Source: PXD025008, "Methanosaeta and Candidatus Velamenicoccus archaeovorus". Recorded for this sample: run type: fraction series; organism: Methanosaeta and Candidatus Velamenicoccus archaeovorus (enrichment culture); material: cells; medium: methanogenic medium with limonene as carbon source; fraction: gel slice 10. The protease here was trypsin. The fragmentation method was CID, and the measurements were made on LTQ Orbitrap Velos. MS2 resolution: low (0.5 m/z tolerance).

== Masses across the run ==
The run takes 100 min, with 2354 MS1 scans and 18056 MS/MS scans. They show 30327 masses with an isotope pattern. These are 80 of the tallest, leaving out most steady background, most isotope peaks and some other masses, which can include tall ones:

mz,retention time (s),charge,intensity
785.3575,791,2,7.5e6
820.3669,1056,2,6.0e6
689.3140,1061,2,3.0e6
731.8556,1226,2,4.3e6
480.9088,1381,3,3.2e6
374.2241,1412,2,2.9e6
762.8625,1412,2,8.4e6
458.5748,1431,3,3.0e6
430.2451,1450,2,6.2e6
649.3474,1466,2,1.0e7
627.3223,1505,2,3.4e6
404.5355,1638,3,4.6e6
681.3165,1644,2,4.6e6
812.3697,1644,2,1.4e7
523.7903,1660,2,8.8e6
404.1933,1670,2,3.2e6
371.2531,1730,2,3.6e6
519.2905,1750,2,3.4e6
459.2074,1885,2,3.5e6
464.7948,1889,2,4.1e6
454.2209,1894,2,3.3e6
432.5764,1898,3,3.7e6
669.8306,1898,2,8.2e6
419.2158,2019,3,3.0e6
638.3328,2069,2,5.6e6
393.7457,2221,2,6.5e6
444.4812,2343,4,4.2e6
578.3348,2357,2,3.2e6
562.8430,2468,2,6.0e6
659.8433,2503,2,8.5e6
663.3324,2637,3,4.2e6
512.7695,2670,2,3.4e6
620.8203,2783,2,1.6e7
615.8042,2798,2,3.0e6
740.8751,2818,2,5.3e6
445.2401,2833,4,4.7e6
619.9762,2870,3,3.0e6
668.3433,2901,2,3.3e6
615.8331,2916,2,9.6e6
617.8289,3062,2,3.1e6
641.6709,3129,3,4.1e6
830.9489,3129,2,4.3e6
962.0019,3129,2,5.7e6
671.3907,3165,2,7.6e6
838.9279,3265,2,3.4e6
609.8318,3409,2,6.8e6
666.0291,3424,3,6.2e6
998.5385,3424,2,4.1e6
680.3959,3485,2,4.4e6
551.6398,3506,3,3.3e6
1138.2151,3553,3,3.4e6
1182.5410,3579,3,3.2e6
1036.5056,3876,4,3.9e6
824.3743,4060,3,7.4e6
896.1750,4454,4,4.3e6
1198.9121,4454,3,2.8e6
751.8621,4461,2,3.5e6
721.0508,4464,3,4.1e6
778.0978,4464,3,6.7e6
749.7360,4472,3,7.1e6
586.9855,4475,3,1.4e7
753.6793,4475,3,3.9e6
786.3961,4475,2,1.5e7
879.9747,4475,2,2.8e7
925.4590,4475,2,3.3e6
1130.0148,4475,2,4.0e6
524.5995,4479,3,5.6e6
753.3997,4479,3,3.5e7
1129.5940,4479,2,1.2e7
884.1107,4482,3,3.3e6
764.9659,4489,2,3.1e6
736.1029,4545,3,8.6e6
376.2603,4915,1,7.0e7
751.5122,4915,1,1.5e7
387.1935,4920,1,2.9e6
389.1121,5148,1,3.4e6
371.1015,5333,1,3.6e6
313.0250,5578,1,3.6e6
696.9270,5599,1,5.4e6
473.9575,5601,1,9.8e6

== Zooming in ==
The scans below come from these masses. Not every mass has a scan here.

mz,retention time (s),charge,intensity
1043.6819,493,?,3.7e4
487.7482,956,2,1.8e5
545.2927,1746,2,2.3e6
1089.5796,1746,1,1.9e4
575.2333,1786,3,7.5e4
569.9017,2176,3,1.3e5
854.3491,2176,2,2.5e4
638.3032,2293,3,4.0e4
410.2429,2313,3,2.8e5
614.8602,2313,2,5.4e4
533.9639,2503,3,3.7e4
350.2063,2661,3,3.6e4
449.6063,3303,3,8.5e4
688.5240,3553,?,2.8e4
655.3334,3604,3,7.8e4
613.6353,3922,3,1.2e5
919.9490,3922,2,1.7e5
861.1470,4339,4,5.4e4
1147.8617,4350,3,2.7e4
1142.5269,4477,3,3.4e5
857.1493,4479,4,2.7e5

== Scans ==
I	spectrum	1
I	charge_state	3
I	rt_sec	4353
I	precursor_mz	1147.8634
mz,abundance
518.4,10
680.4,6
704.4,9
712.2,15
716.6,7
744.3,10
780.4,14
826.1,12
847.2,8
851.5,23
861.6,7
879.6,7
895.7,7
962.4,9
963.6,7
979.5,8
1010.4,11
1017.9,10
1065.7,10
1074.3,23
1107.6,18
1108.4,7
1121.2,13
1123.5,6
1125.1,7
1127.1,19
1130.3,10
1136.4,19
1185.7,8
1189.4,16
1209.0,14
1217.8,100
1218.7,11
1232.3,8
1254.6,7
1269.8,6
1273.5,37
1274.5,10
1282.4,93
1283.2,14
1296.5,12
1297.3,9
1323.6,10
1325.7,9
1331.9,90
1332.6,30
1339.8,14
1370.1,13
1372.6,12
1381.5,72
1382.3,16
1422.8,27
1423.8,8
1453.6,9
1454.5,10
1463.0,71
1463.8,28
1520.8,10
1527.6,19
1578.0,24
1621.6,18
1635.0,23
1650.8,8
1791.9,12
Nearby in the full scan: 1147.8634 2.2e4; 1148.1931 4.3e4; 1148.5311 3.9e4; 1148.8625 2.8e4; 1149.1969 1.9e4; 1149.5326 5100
Peptide matches:
#1 LSSTEYVVEGDDLHFVNNPAM[Oxidation]QQFWDDIR | firm, 99%
Peak annotations: 518.4 y4 or b5 | 704.4 y5 | 712.2 y11 2+ | 716.6 y17 3+ | 780.4 b7 | 826.1 y13 2+ | 847.2 b15 2+ | 851.5 y6 | 861.6 b8-H2O | 879.6 b8 | 979.5 y7 | 1010.4 b18 2+ | 1017.9 y16 2+ | 1065.7 b10 | 1074.3 y17 2+ | 1107.6 y8 | 1108.4 y8 13C | 1189.4 y19 2+ | 1217.8 y20 2+ | 1232.3 b22 2+ | 1254.6 y9 | 1282.4 y21 2+ | 1296.5 b23 2+ | 1325.7 y10 | 1331.9 y22 2+ | 1370.1 b24 2+ | 1381.5 y23 2+ | 1422.8 y11 | 1423.8 y11 13C | 1463.0 y24 2+ or b25 2+ | 1527.6 y25 2+ | 1578.0 y26 2+ or b27 2+ | 1621.6 y27 2+ | 1650.8 y13 | 1791.9 b16

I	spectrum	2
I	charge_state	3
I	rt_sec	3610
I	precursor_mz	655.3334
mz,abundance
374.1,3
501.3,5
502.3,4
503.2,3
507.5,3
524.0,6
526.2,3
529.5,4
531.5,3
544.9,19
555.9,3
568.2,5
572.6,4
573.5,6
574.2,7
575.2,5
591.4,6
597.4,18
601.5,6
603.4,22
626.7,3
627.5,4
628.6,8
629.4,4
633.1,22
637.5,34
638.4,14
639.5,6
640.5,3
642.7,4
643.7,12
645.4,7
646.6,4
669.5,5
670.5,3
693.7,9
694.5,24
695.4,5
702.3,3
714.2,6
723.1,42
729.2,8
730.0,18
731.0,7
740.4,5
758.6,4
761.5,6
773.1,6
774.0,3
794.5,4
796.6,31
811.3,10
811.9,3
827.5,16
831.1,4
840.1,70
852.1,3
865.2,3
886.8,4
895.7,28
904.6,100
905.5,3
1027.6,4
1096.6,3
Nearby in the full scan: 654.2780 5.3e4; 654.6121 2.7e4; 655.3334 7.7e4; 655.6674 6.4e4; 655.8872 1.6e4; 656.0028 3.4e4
Peptide matches:
#1 GVESFQDISGSVIYHVAR | firm, 99%
Peak annotations: 501.3 y9 2+ | 544.9 y10 2+ | 601.5 y11 2+ | 603.4 y16 3+ | 645.4 y5 | 646.6 y5 13C | 723.1 y13 2+ | 758.6 y6 | 796.6 y14 2+ | 840.1 y15 2+ | 895.7 b17 2+ or y16-H2O 2+ | 904.6 y16 2+

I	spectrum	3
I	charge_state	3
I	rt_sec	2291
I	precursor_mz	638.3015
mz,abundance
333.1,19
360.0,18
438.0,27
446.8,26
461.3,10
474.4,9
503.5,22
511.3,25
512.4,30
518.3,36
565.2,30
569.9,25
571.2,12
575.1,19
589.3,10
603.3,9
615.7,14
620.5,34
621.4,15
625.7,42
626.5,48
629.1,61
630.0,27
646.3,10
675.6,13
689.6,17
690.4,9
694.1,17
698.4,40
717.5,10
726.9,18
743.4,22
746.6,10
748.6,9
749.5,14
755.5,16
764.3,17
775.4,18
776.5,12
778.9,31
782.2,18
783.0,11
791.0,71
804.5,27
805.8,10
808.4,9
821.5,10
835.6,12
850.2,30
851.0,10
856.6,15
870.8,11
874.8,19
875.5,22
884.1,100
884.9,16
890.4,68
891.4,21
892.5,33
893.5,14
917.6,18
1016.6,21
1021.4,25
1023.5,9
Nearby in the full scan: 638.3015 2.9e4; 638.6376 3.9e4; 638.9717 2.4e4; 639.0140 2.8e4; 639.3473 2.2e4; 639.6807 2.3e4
Peptide matches:
#1 AGHVANLTGAMDEQGGAWK | firm, 99%
Peak annotations: 333.1 y2 | 446.8 b10 2+ | 461.3 y4 | 511.3 y9 2+ | 512.4 b11 2+ | 518.3 y5 | 569.9 b12 2+ | 625.7 y12 2+ | 646.3 y6 | 698.4 b14 2+ | 726.9 b15 2+ | 755.5 b16 2+ | 764.3 b8 | 775.4 y7 | 791.0 b17 2+ | 821.5 b9 | 884.1 b18 2+ | 890.4 y8 | 891.4 y8 13C | 892.5 b10 | 893.5 b10 13C | 1021.4 y9 | 1023.5 b11

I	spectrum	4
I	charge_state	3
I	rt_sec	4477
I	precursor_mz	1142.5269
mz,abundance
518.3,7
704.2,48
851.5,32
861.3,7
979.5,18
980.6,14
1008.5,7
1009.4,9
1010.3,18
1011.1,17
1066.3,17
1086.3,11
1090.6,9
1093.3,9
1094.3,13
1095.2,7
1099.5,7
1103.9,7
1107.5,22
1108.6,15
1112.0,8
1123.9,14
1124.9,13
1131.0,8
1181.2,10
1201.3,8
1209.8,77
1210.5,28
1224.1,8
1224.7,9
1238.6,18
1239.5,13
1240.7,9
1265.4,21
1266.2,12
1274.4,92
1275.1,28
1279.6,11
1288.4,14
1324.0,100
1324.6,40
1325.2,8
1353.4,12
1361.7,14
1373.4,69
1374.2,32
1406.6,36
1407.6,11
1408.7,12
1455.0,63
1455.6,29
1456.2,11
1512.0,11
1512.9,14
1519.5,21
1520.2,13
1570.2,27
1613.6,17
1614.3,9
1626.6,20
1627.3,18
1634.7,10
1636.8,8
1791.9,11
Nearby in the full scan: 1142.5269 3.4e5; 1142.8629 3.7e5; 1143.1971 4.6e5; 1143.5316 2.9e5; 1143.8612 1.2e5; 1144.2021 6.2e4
Compared with scan 1, the neutral mass is about 16.01 Da lighter. Shared peaks include scan 1's b16, b18 2+, y5, y6, y7 and y8. Moved by the same mass, divided by the ion's charge: that scan's b22 2+ to 1224.1, b23 2+ to 1288.4, b24 2+ to 1361.7, y9 to 1238.6, y11 to 1406.6.
Peptide matches:
#1 LSSTEYVVEGDDLHFVNNPAMQQFWDDIR | firm, 99%
Peak annotations: 704.2 y5 | 851.5 y6 | 861.3 b8-H2O | 979.5 y7 | 980.6 y7 13C | 1008.5 b9 | 1009.4 y16 2+ | 1010.3 b18 2+ | 1066.3 y17 2+ | 1107.5 y8 | 1108.6 y8 13C | 1123.9 y18 2+ | 1181.2 y19 2+ | 1209.8 y20 2+ | 1224.1 b22 2+ | 1238.6 y9 | 1239.5 y9 13C | 1274.4 y21 2+ | 1288.4 b23 2+ | 1324.0 y22 2+ | 1361.7 b24 2+ | 1373.4 y23 2+ | 1406.6 y11 | 1407.6 y11 13C | 1408.7 b13 | 1455.0 y24 2+ or b25 2+ | 1512.0 b26 2+ | 1519.5 y25 2+ | 1613.6 y27 2+ | 1626.6 b28 2+ | 1634.7 y13 | 1791.9 b16

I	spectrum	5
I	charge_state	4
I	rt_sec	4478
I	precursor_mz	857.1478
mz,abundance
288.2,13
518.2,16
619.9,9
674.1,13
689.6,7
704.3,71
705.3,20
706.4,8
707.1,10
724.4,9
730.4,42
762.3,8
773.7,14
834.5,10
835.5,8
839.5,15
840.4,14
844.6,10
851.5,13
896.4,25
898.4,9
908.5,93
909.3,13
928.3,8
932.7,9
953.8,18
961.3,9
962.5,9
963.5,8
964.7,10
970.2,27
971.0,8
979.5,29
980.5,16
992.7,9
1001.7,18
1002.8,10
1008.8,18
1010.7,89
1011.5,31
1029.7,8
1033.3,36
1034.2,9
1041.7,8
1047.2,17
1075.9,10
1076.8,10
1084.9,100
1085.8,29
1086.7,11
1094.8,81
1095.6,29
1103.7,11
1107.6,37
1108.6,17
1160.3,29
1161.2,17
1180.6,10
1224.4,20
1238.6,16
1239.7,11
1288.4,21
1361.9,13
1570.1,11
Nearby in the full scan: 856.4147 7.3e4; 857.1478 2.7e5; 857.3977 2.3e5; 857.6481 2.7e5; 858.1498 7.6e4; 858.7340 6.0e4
Same neutral mass as scan 4, in a different charge state and at about the same time. The peaks in common include that scan's b18 2+, b22 2+, b23 2+, b24 2+, y5, y7, y8 and y9.
Peptide matches:
#1 LSSTEYVVEGDDLHFVNNPAMQQFWDDIR | firm, 99%
Peak annotations: 288.2 b3 or y2 | 518.2 y4 or b5 | 619.9 y9 2+ | 704.3 y5 | 705.3 y5 13C | 762.3 b7-H2O | 773.7 b14 2+ | 851.5 y6 or a8 | 896.4 b16 2+ | 953.8 b17 2+ | 979.5 y7 | 1010.7 b18 2+ | 1075.9 y27 3+ | 1094.8 b20 2+ | 1107.6 y8 | 1108.6 y8 13C | 1160.3 b21 2+ | 1180.6 b11 | 1224.4 b22 2+ | 1238.6 y9 | 1239.7 y9 13C | 1288.4 b23 2+ | 1361.9 b24 2+ | 1570.1 y26 2+ or b27 2+

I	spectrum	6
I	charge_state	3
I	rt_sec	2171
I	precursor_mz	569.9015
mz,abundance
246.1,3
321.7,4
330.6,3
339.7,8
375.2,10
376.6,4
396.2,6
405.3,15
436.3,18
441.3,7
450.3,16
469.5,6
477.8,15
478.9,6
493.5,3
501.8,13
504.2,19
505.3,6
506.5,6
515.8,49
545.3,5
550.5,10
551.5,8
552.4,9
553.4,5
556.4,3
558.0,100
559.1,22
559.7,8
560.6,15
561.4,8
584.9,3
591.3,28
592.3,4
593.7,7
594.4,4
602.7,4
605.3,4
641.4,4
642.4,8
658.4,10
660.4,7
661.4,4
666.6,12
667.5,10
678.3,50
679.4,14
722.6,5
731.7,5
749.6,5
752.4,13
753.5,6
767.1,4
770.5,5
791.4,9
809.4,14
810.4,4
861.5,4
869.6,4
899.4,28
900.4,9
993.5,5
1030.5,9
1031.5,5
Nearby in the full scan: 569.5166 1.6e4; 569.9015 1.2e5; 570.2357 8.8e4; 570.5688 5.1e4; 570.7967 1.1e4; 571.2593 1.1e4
Peptide matches:
#1 DSDRDYFMSSEEAR | firm, 99%
Peak annotations: 246.1 y2 | 339.7 y6 2+ | 375.2 y3 | 405.3 y7 2+ | 450.3 b7 2+ | 504.2 y4 | 505.3 y4 13C | 515.8 b8 2+ | 550.5 b9-H2O 2+ | 560.6 y9 2+ | 591.3 y5 | 592.3 y5 13C | 602.7 b10 2+ | 658.4 b11-H2O 2+ | 660.4 y6-H2O | 678.3 y6 | 679.4 y6 13C | 731.7 b12 2+ | 752.4 b6 | 791.4 y7-H2O | 809.4 y7 | 810.4 y7 13C | 899.4 b7 | 900.4 b7 13C | 1030.5 b8 | 1031.5 b8 13C

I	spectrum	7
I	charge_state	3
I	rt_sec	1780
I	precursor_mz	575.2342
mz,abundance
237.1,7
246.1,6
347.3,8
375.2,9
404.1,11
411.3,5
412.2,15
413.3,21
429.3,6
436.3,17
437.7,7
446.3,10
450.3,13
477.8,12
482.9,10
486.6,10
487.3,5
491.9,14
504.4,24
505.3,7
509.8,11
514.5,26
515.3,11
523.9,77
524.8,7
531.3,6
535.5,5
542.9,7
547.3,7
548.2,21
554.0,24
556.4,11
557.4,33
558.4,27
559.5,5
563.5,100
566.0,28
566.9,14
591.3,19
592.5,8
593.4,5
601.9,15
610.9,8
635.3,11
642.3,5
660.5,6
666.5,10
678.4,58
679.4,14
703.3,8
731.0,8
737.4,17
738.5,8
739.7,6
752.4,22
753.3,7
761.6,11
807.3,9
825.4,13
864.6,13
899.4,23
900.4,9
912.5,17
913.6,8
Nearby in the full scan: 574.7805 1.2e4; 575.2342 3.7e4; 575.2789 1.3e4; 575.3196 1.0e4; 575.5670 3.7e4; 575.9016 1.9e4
Against scan 6, this peptide measures about 16.00 Da heavier. The peaks in common include that scan's b7, b7 2+, y2, y3, y4, y5 and y6. Shifted by that mass, divided by the ion's charge: that scan's b8 2+ to 523.9, b10 2+ to 610.9, y7 to 825.4, y7 2+ to 413.3.
Peptide matches:
#1 DSDRDYFM[Oxidation]SSEEAR | firm, 99%
Peak annotations: 246.1 y2 | 375.2 y3 | 413.3 y7 2+ | 446.3 a4 | 450.3 b7 2+ | 504.4 y4 | 505.3 y4 13C | 523.9 b8 2+ | 591.3 y5 | 592.5 y5 13C | 601.9 b10-H2O 2+ | 610.9 b10 2+ | 666.5 b11-H2O 2+ | 678.4 y6 | 679.4 y6 13C | 731.0 b12-H2O 2+ | 752.4 b6 or y12-H2O 2+ | 761.6 y12 2+ | 825.4 y7 | 899.4 b7 | 900.4 b7 13C

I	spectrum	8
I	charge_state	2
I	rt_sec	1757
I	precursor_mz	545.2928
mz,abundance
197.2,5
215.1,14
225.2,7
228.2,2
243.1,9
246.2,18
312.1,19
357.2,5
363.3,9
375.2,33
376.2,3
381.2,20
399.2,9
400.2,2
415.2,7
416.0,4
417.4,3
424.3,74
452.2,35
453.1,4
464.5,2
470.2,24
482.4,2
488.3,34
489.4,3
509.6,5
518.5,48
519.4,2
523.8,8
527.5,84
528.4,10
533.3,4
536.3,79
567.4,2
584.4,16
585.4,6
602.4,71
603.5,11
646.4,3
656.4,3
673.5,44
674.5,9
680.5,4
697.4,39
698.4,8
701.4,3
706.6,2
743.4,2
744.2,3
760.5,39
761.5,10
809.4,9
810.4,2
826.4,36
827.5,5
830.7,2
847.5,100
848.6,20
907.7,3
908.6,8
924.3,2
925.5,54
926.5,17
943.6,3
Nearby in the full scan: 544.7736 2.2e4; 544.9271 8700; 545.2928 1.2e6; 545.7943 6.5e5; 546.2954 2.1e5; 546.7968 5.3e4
Peptide matches:
#1 EISSANLEVK | firm, 99%
Peak annotations: 215.1 a2 | 225.2 b2-H2O | 228.2 y2-H2O | 243.1 b2 | 246.2 y2 | 312.1 b3-H2O | 357.2 y3-H2O | 375.2 y3 | 376.2 y3 13C | 399.2 b4-H2O | 424.3 y8 2+ | 470.2 b5-H2O | 488.3 y4 or b5 | 536.3 precursor-H2O 2+ | 584.4 y5-H2O or b6-H2O | 602.4 y5 | 603.5 y5 13C | 656.4 y6-NH3 | 673.5 y6 | 674.5 y6 13C | 697.4 b7-H2O | 743.4 y7-NH3 | 760.5 y7 | 761.5 y7 13C | 826.4 b8-H2O | 847.5 y8 | 848.6 y8 13C | 925.5 b9-H2O | 926.5 b9-H2O 13C

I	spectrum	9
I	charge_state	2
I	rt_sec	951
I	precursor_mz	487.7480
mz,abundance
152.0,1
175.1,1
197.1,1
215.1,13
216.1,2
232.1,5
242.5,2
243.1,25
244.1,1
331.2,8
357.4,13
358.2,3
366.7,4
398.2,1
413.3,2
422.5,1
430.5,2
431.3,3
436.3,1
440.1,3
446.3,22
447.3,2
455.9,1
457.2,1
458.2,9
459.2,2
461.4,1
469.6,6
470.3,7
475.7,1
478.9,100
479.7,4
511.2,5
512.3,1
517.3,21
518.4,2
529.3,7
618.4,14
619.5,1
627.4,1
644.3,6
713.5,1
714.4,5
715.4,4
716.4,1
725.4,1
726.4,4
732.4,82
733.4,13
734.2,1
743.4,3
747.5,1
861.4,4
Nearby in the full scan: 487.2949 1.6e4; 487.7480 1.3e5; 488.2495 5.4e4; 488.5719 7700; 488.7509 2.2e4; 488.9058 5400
Peptide matches:
#1 LENTADVGR | firm, 99%
Peak annotations: 215.1 a2 or y2-NH3 | 232.1 y2 | 243.1 b2 | 331.2 y3 | 357.4 b3 | 358.2 b3 13C | 366.7 y7 2+ | 431.3 y8 2+ | 446.3 y4 | 447.3 y4 13C | 458.2 b4 | 459.2 b4 13C | 478.9 precursor-H2O 2+ | 511.2 b5-H2O | 517.3 y5 | 518.4 y5 13C | 529.3 b5 | 618.4 y6 | 619.5 y6 13C | 644.3 b6 | 714.4 y7-H2O | 726.4 b7-NH3 | 732.4 y7 | 733.4 y7 13C | 743.4 b7 | 861.4 y8

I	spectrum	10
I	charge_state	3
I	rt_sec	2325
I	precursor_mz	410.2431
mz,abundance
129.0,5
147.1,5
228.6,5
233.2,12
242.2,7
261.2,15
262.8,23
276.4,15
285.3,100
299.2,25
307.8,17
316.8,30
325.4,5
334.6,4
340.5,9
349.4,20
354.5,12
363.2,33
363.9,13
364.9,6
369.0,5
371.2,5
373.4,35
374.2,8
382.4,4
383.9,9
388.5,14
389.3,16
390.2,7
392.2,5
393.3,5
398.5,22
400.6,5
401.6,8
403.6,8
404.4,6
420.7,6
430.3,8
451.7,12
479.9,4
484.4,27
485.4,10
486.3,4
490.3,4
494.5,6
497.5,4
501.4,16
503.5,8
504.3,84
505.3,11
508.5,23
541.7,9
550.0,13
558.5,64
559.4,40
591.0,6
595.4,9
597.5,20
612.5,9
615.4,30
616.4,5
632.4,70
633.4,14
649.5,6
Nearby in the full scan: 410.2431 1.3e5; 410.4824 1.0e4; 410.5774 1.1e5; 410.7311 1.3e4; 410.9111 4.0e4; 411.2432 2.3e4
Peptide matches:
#1 LKEILQDIEK | firm, 99%
Peak annotations: 147.1 y1 | 242.2 b2 | 299.2 b5 2+ | 316.8 y5 2+ | 363.2 b6 2+ | 373.4 y6 2+ | 389.3 y3 | 484.4 b4 | 485.4 b4 13C | 494.5 y8 2+ | 504.3 y4 | 505.3 y4 13C | 558.5 y9 2+ | 597.5 b5 | 615.4 y5-NH3 | 616.4 y5-NH3 13C | 632.4 y5 | 633.4 y5 13C

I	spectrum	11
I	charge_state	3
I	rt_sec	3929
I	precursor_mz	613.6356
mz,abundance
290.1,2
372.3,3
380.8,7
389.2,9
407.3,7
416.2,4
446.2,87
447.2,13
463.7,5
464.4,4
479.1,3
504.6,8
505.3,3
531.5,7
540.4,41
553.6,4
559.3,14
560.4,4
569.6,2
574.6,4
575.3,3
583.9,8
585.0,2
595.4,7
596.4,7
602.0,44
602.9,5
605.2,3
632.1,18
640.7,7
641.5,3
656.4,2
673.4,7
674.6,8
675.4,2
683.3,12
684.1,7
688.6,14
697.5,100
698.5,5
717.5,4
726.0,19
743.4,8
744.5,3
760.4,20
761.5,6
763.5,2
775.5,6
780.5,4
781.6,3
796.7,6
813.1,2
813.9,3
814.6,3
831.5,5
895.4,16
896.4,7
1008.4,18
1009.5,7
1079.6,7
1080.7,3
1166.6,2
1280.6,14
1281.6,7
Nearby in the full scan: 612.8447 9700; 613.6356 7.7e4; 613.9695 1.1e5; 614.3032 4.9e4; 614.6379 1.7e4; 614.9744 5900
Peptide matches:
#1 YPGFSDIDLASNIGVDR | firm, 99%
Peak annotations: 380.8 y7 2+ | 389.2 y3 | 416.2 y8 2+ | 446.2 y4 | 504.6 b9 2+ | 540.4 b10 2+ | 559.3 y5 | 560.4 y5 13C | 583.9 b11 2+ | 640.7 b12 2+ | 673.4 y6 | 688.6 b13-H2O 2+ | 697.5 b13 2+ | 726.0 b14 2+ | 743.4 y7-NH3 | 744.5 y7-NH3 13C | 760.4 y7 | 775.5 b15 2+ | 780.5 b7 | 831.5 y8 | 895.4 b8 | 896.4 b8 13C | 1008.4 b9 | 1009.5 b9 13C | 1079.6 b10 | 1080.7 b10 13C | 1166.6 b11 | 1280.6 b12 | 1281.6 b12 13C

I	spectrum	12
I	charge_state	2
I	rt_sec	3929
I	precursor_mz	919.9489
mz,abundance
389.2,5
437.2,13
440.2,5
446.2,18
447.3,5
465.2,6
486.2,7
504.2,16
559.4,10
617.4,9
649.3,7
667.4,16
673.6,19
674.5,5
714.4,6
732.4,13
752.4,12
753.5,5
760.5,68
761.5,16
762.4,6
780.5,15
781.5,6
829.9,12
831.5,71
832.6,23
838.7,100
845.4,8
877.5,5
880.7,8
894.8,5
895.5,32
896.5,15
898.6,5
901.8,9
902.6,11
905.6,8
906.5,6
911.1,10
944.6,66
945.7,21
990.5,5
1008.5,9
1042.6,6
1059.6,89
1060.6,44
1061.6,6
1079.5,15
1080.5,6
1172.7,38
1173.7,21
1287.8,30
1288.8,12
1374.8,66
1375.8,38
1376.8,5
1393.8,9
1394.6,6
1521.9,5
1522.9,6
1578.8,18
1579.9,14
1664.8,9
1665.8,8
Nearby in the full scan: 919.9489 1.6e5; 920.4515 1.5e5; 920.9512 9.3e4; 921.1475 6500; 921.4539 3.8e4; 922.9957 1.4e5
Same neutral mass as scan 11, at another charge and at about the same time. Recurring here: scan 11's b9, b10, y3, y4, y5, y6, y7 and y8.
Peptide matches:
#1 YPGFSDIDLASNIGVDR | firm, 99%
Peak annotations: 389.2 y3 | 437.2 a4 | 446.2 y4 | 465.2 b4 | 559.4 y5 | 649.3 b6-H2O | 667.4 b6 | 673.6 y6 | 674.5 y6 13C | 752.4 a7 | 760.5 y7 | 761.5 y7 13C | 780.5 b7 | 781.5 b7 13C | 831.5 y8 | 832.6 y8 13C | 838.7 y16 2+ | 877.5 b8-H2O | 895.5 b8 | 896.5 b8 13C | 911.1 precursor-H2O 2+ | 944.6 y9 | 945.7 y9 13C | 990.5 b9-H2O | 1008.5 b9 | 1042.6 y10-NH3 | 1059.6 y10 | 1060.6 y10 13C | 1079.5 b10 | 1080.5 b10 13C | 1172.7 y11 | 1173.7 y11 13C | 1287.8 y12 | 1288.8 y12 13C | 1374.8 y13 | 1375.8 y13 13C | 1393.8 b13 | 1394.6 b13 13C | 1578.8 y15 | 1579.9 y15 13C | 1664.8 b16 | 1665.8 b16 13C

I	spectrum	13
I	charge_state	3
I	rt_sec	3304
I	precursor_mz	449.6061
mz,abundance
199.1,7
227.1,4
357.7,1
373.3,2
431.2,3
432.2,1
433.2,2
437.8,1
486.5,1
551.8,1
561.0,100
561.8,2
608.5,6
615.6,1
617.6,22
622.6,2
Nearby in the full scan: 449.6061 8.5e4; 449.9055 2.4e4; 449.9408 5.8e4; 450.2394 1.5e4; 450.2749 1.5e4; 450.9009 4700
Peptide matches:
#1 LLSRFDEIILK | firm, 99%
Peak annotations: 199.1 a2 | 227.1 b2 | 431.2 b7 2+ | 561.0 y9 2+ | 608.5 y10-H2O 2+ | 615.6 y5 | 617.6 y10 2+ or b5

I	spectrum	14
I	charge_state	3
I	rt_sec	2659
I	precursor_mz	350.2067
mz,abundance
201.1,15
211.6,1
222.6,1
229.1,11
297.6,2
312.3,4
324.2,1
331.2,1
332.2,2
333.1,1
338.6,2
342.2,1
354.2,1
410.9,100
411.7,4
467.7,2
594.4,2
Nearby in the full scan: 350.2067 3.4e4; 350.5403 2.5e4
Peptide matches:
#1 DILLGDFKK | firm, 99%
Peak annotations: 201.1 a2 | 229.1 b2 | 297.6 y5 2+ | 312.3 y8 3+ | 410.9 y7 2+ | 467.7 y8 2+

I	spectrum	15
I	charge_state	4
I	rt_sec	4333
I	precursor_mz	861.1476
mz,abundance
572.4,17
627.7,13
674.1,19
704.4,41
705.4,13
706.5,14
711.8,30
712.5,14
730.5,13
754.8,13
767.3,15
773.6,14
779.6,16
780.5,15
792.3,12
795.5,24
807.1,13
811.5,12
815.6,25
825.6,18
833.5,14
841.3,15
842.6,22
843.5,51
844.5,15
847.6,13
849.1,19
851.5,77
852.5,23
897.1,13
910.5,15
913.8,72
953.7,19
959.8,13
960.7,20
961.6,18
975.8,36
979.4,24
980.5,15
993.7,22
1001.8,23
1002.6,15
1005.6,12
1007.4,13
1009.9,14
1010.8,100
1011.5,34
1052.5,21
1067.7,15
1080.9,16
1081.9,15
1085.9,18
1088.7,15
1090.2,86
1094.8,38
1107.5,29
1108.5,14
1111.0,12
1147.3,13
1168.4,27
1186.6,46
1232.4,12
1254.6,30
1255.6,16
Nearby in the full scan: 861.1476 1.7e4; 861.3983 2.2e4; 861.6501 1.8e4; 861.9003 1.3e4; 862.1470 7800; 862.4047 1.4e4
The same neutral mass as scan 1, at another charge and at about the same time. Shared peaks include that scan's b18 2+, y5, y6, y7, y8, y9 and y11 2+.
Peptide matches:
#1 LSSTEYVVEGDDLHFVNNPAM[Oxidation]QQFWDDIR | firm, 99%
Peak annotations: 704.4 y5 | 705.4 y5 13C | 711.8 y11 2+ | 773.6 b14 2+ | 851.5 y6 | 852.5 y6 13C | 953.7 b17 2+ | 975.8 y24 3+ | 979.4 y7 | 980.5 y7 13C | 1010.8 b18 2+ | 1094.8 b20 2+ | 1107.5 y8 | 1108.5 y8 13C | 1254.6 y9 | 1255.6 y9 13C

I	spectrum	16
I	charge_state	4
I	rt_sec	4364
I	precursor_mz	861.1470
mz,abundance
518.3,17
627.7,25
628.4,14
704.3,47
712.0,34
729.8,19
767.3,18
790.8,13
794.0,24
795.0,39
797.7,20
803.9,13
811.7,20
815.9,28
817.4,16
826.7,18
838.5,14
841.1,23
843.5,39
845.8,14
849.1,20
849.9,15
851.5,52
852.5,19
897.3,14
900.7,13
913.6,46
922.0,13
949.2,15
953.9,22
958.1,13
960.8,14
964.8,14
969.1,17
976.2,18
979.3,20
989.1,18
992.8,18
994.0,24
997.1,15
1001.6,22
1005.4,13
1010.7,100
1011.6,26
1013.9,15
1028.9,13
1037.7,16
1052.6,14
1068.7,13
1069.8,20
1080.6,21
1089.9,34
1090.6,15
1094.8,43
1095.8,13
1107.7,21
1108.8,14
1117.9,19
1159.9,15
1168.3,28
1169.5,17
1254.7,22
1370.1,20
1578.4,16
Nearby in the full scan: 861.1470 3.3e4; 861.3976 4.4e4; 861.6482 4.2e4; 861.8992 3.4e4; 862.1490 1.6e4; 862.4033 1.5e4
The same precursor as scan 15. Recurring here: that scan's b18 2+, b20 2+, y5, y6, y7, y8, y9 and y11 2+.
Peptide matches:
#1 LSSTEYVVEGDDLHFVNNPAM[Oxidation]QQFWDDIR | good, 90%
Peak annotations: 518.3 y4 or b5 | 704.3 y5 | 712.0 y11 2+ | 851.5 y6 | 852.5 y6 13C | 949.2 y15 2+ | 953.9 b17 2+ | 979.3 y7 | 1001.6 b18-H2O 2+ | 1010.7 b18 2+ | 1090.6 y8-NH3 | 1094.8 b20 2+ | 1107.7 y8 | 1108.8 y8 13C | 1168.3 b21 2+ | 1254.7 y9 | 1370.1 b24 2+

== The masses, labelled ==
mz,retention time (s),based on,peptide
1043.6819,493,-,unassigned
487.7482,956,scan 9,LENTADVGR
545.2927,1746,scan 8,EISSANLEVK
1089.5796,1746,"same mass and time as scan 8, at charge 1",EISSANLEVK
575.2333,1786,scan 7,DSDRDYFM[Oxidation]SSEEAR
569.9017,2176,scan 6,DSDRDYFMSSEEAR
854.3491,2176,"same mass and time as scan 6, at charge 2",DSDRDYFMSSEEAR
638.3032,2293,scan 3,AGHVANLTGAMDEQGGAWK
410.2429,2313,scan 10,LKEILQDIEK
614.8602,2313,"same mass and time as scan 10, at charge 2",LKEILQDIEK
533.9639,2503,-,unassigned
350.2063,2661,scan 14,DILLGDFKK
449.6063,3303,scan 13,LLSRFDEIILK
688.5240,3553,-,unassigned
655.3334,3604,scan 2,GVESFQDISGSVIYHVAR
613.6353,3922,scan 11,YPGFSDIDLASNIGVDR
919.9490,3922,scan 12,YPGFSDIDLASNIGVDR
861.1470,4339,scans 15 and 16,LSSTEYVVEGDDLHFVNNPAM[Oxidation]QQFWDDIR
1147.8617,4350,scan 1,LSSTEYVVEGDDLHFVNNPAM[Oxidation]QQFWDDIR
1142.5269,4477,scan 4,LSSTEYVVEGDDLHFVNNPAMQQFWDDIR
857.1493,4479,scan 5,LSSTEYVVEGDDLHFVNNPAMQQFWDDIR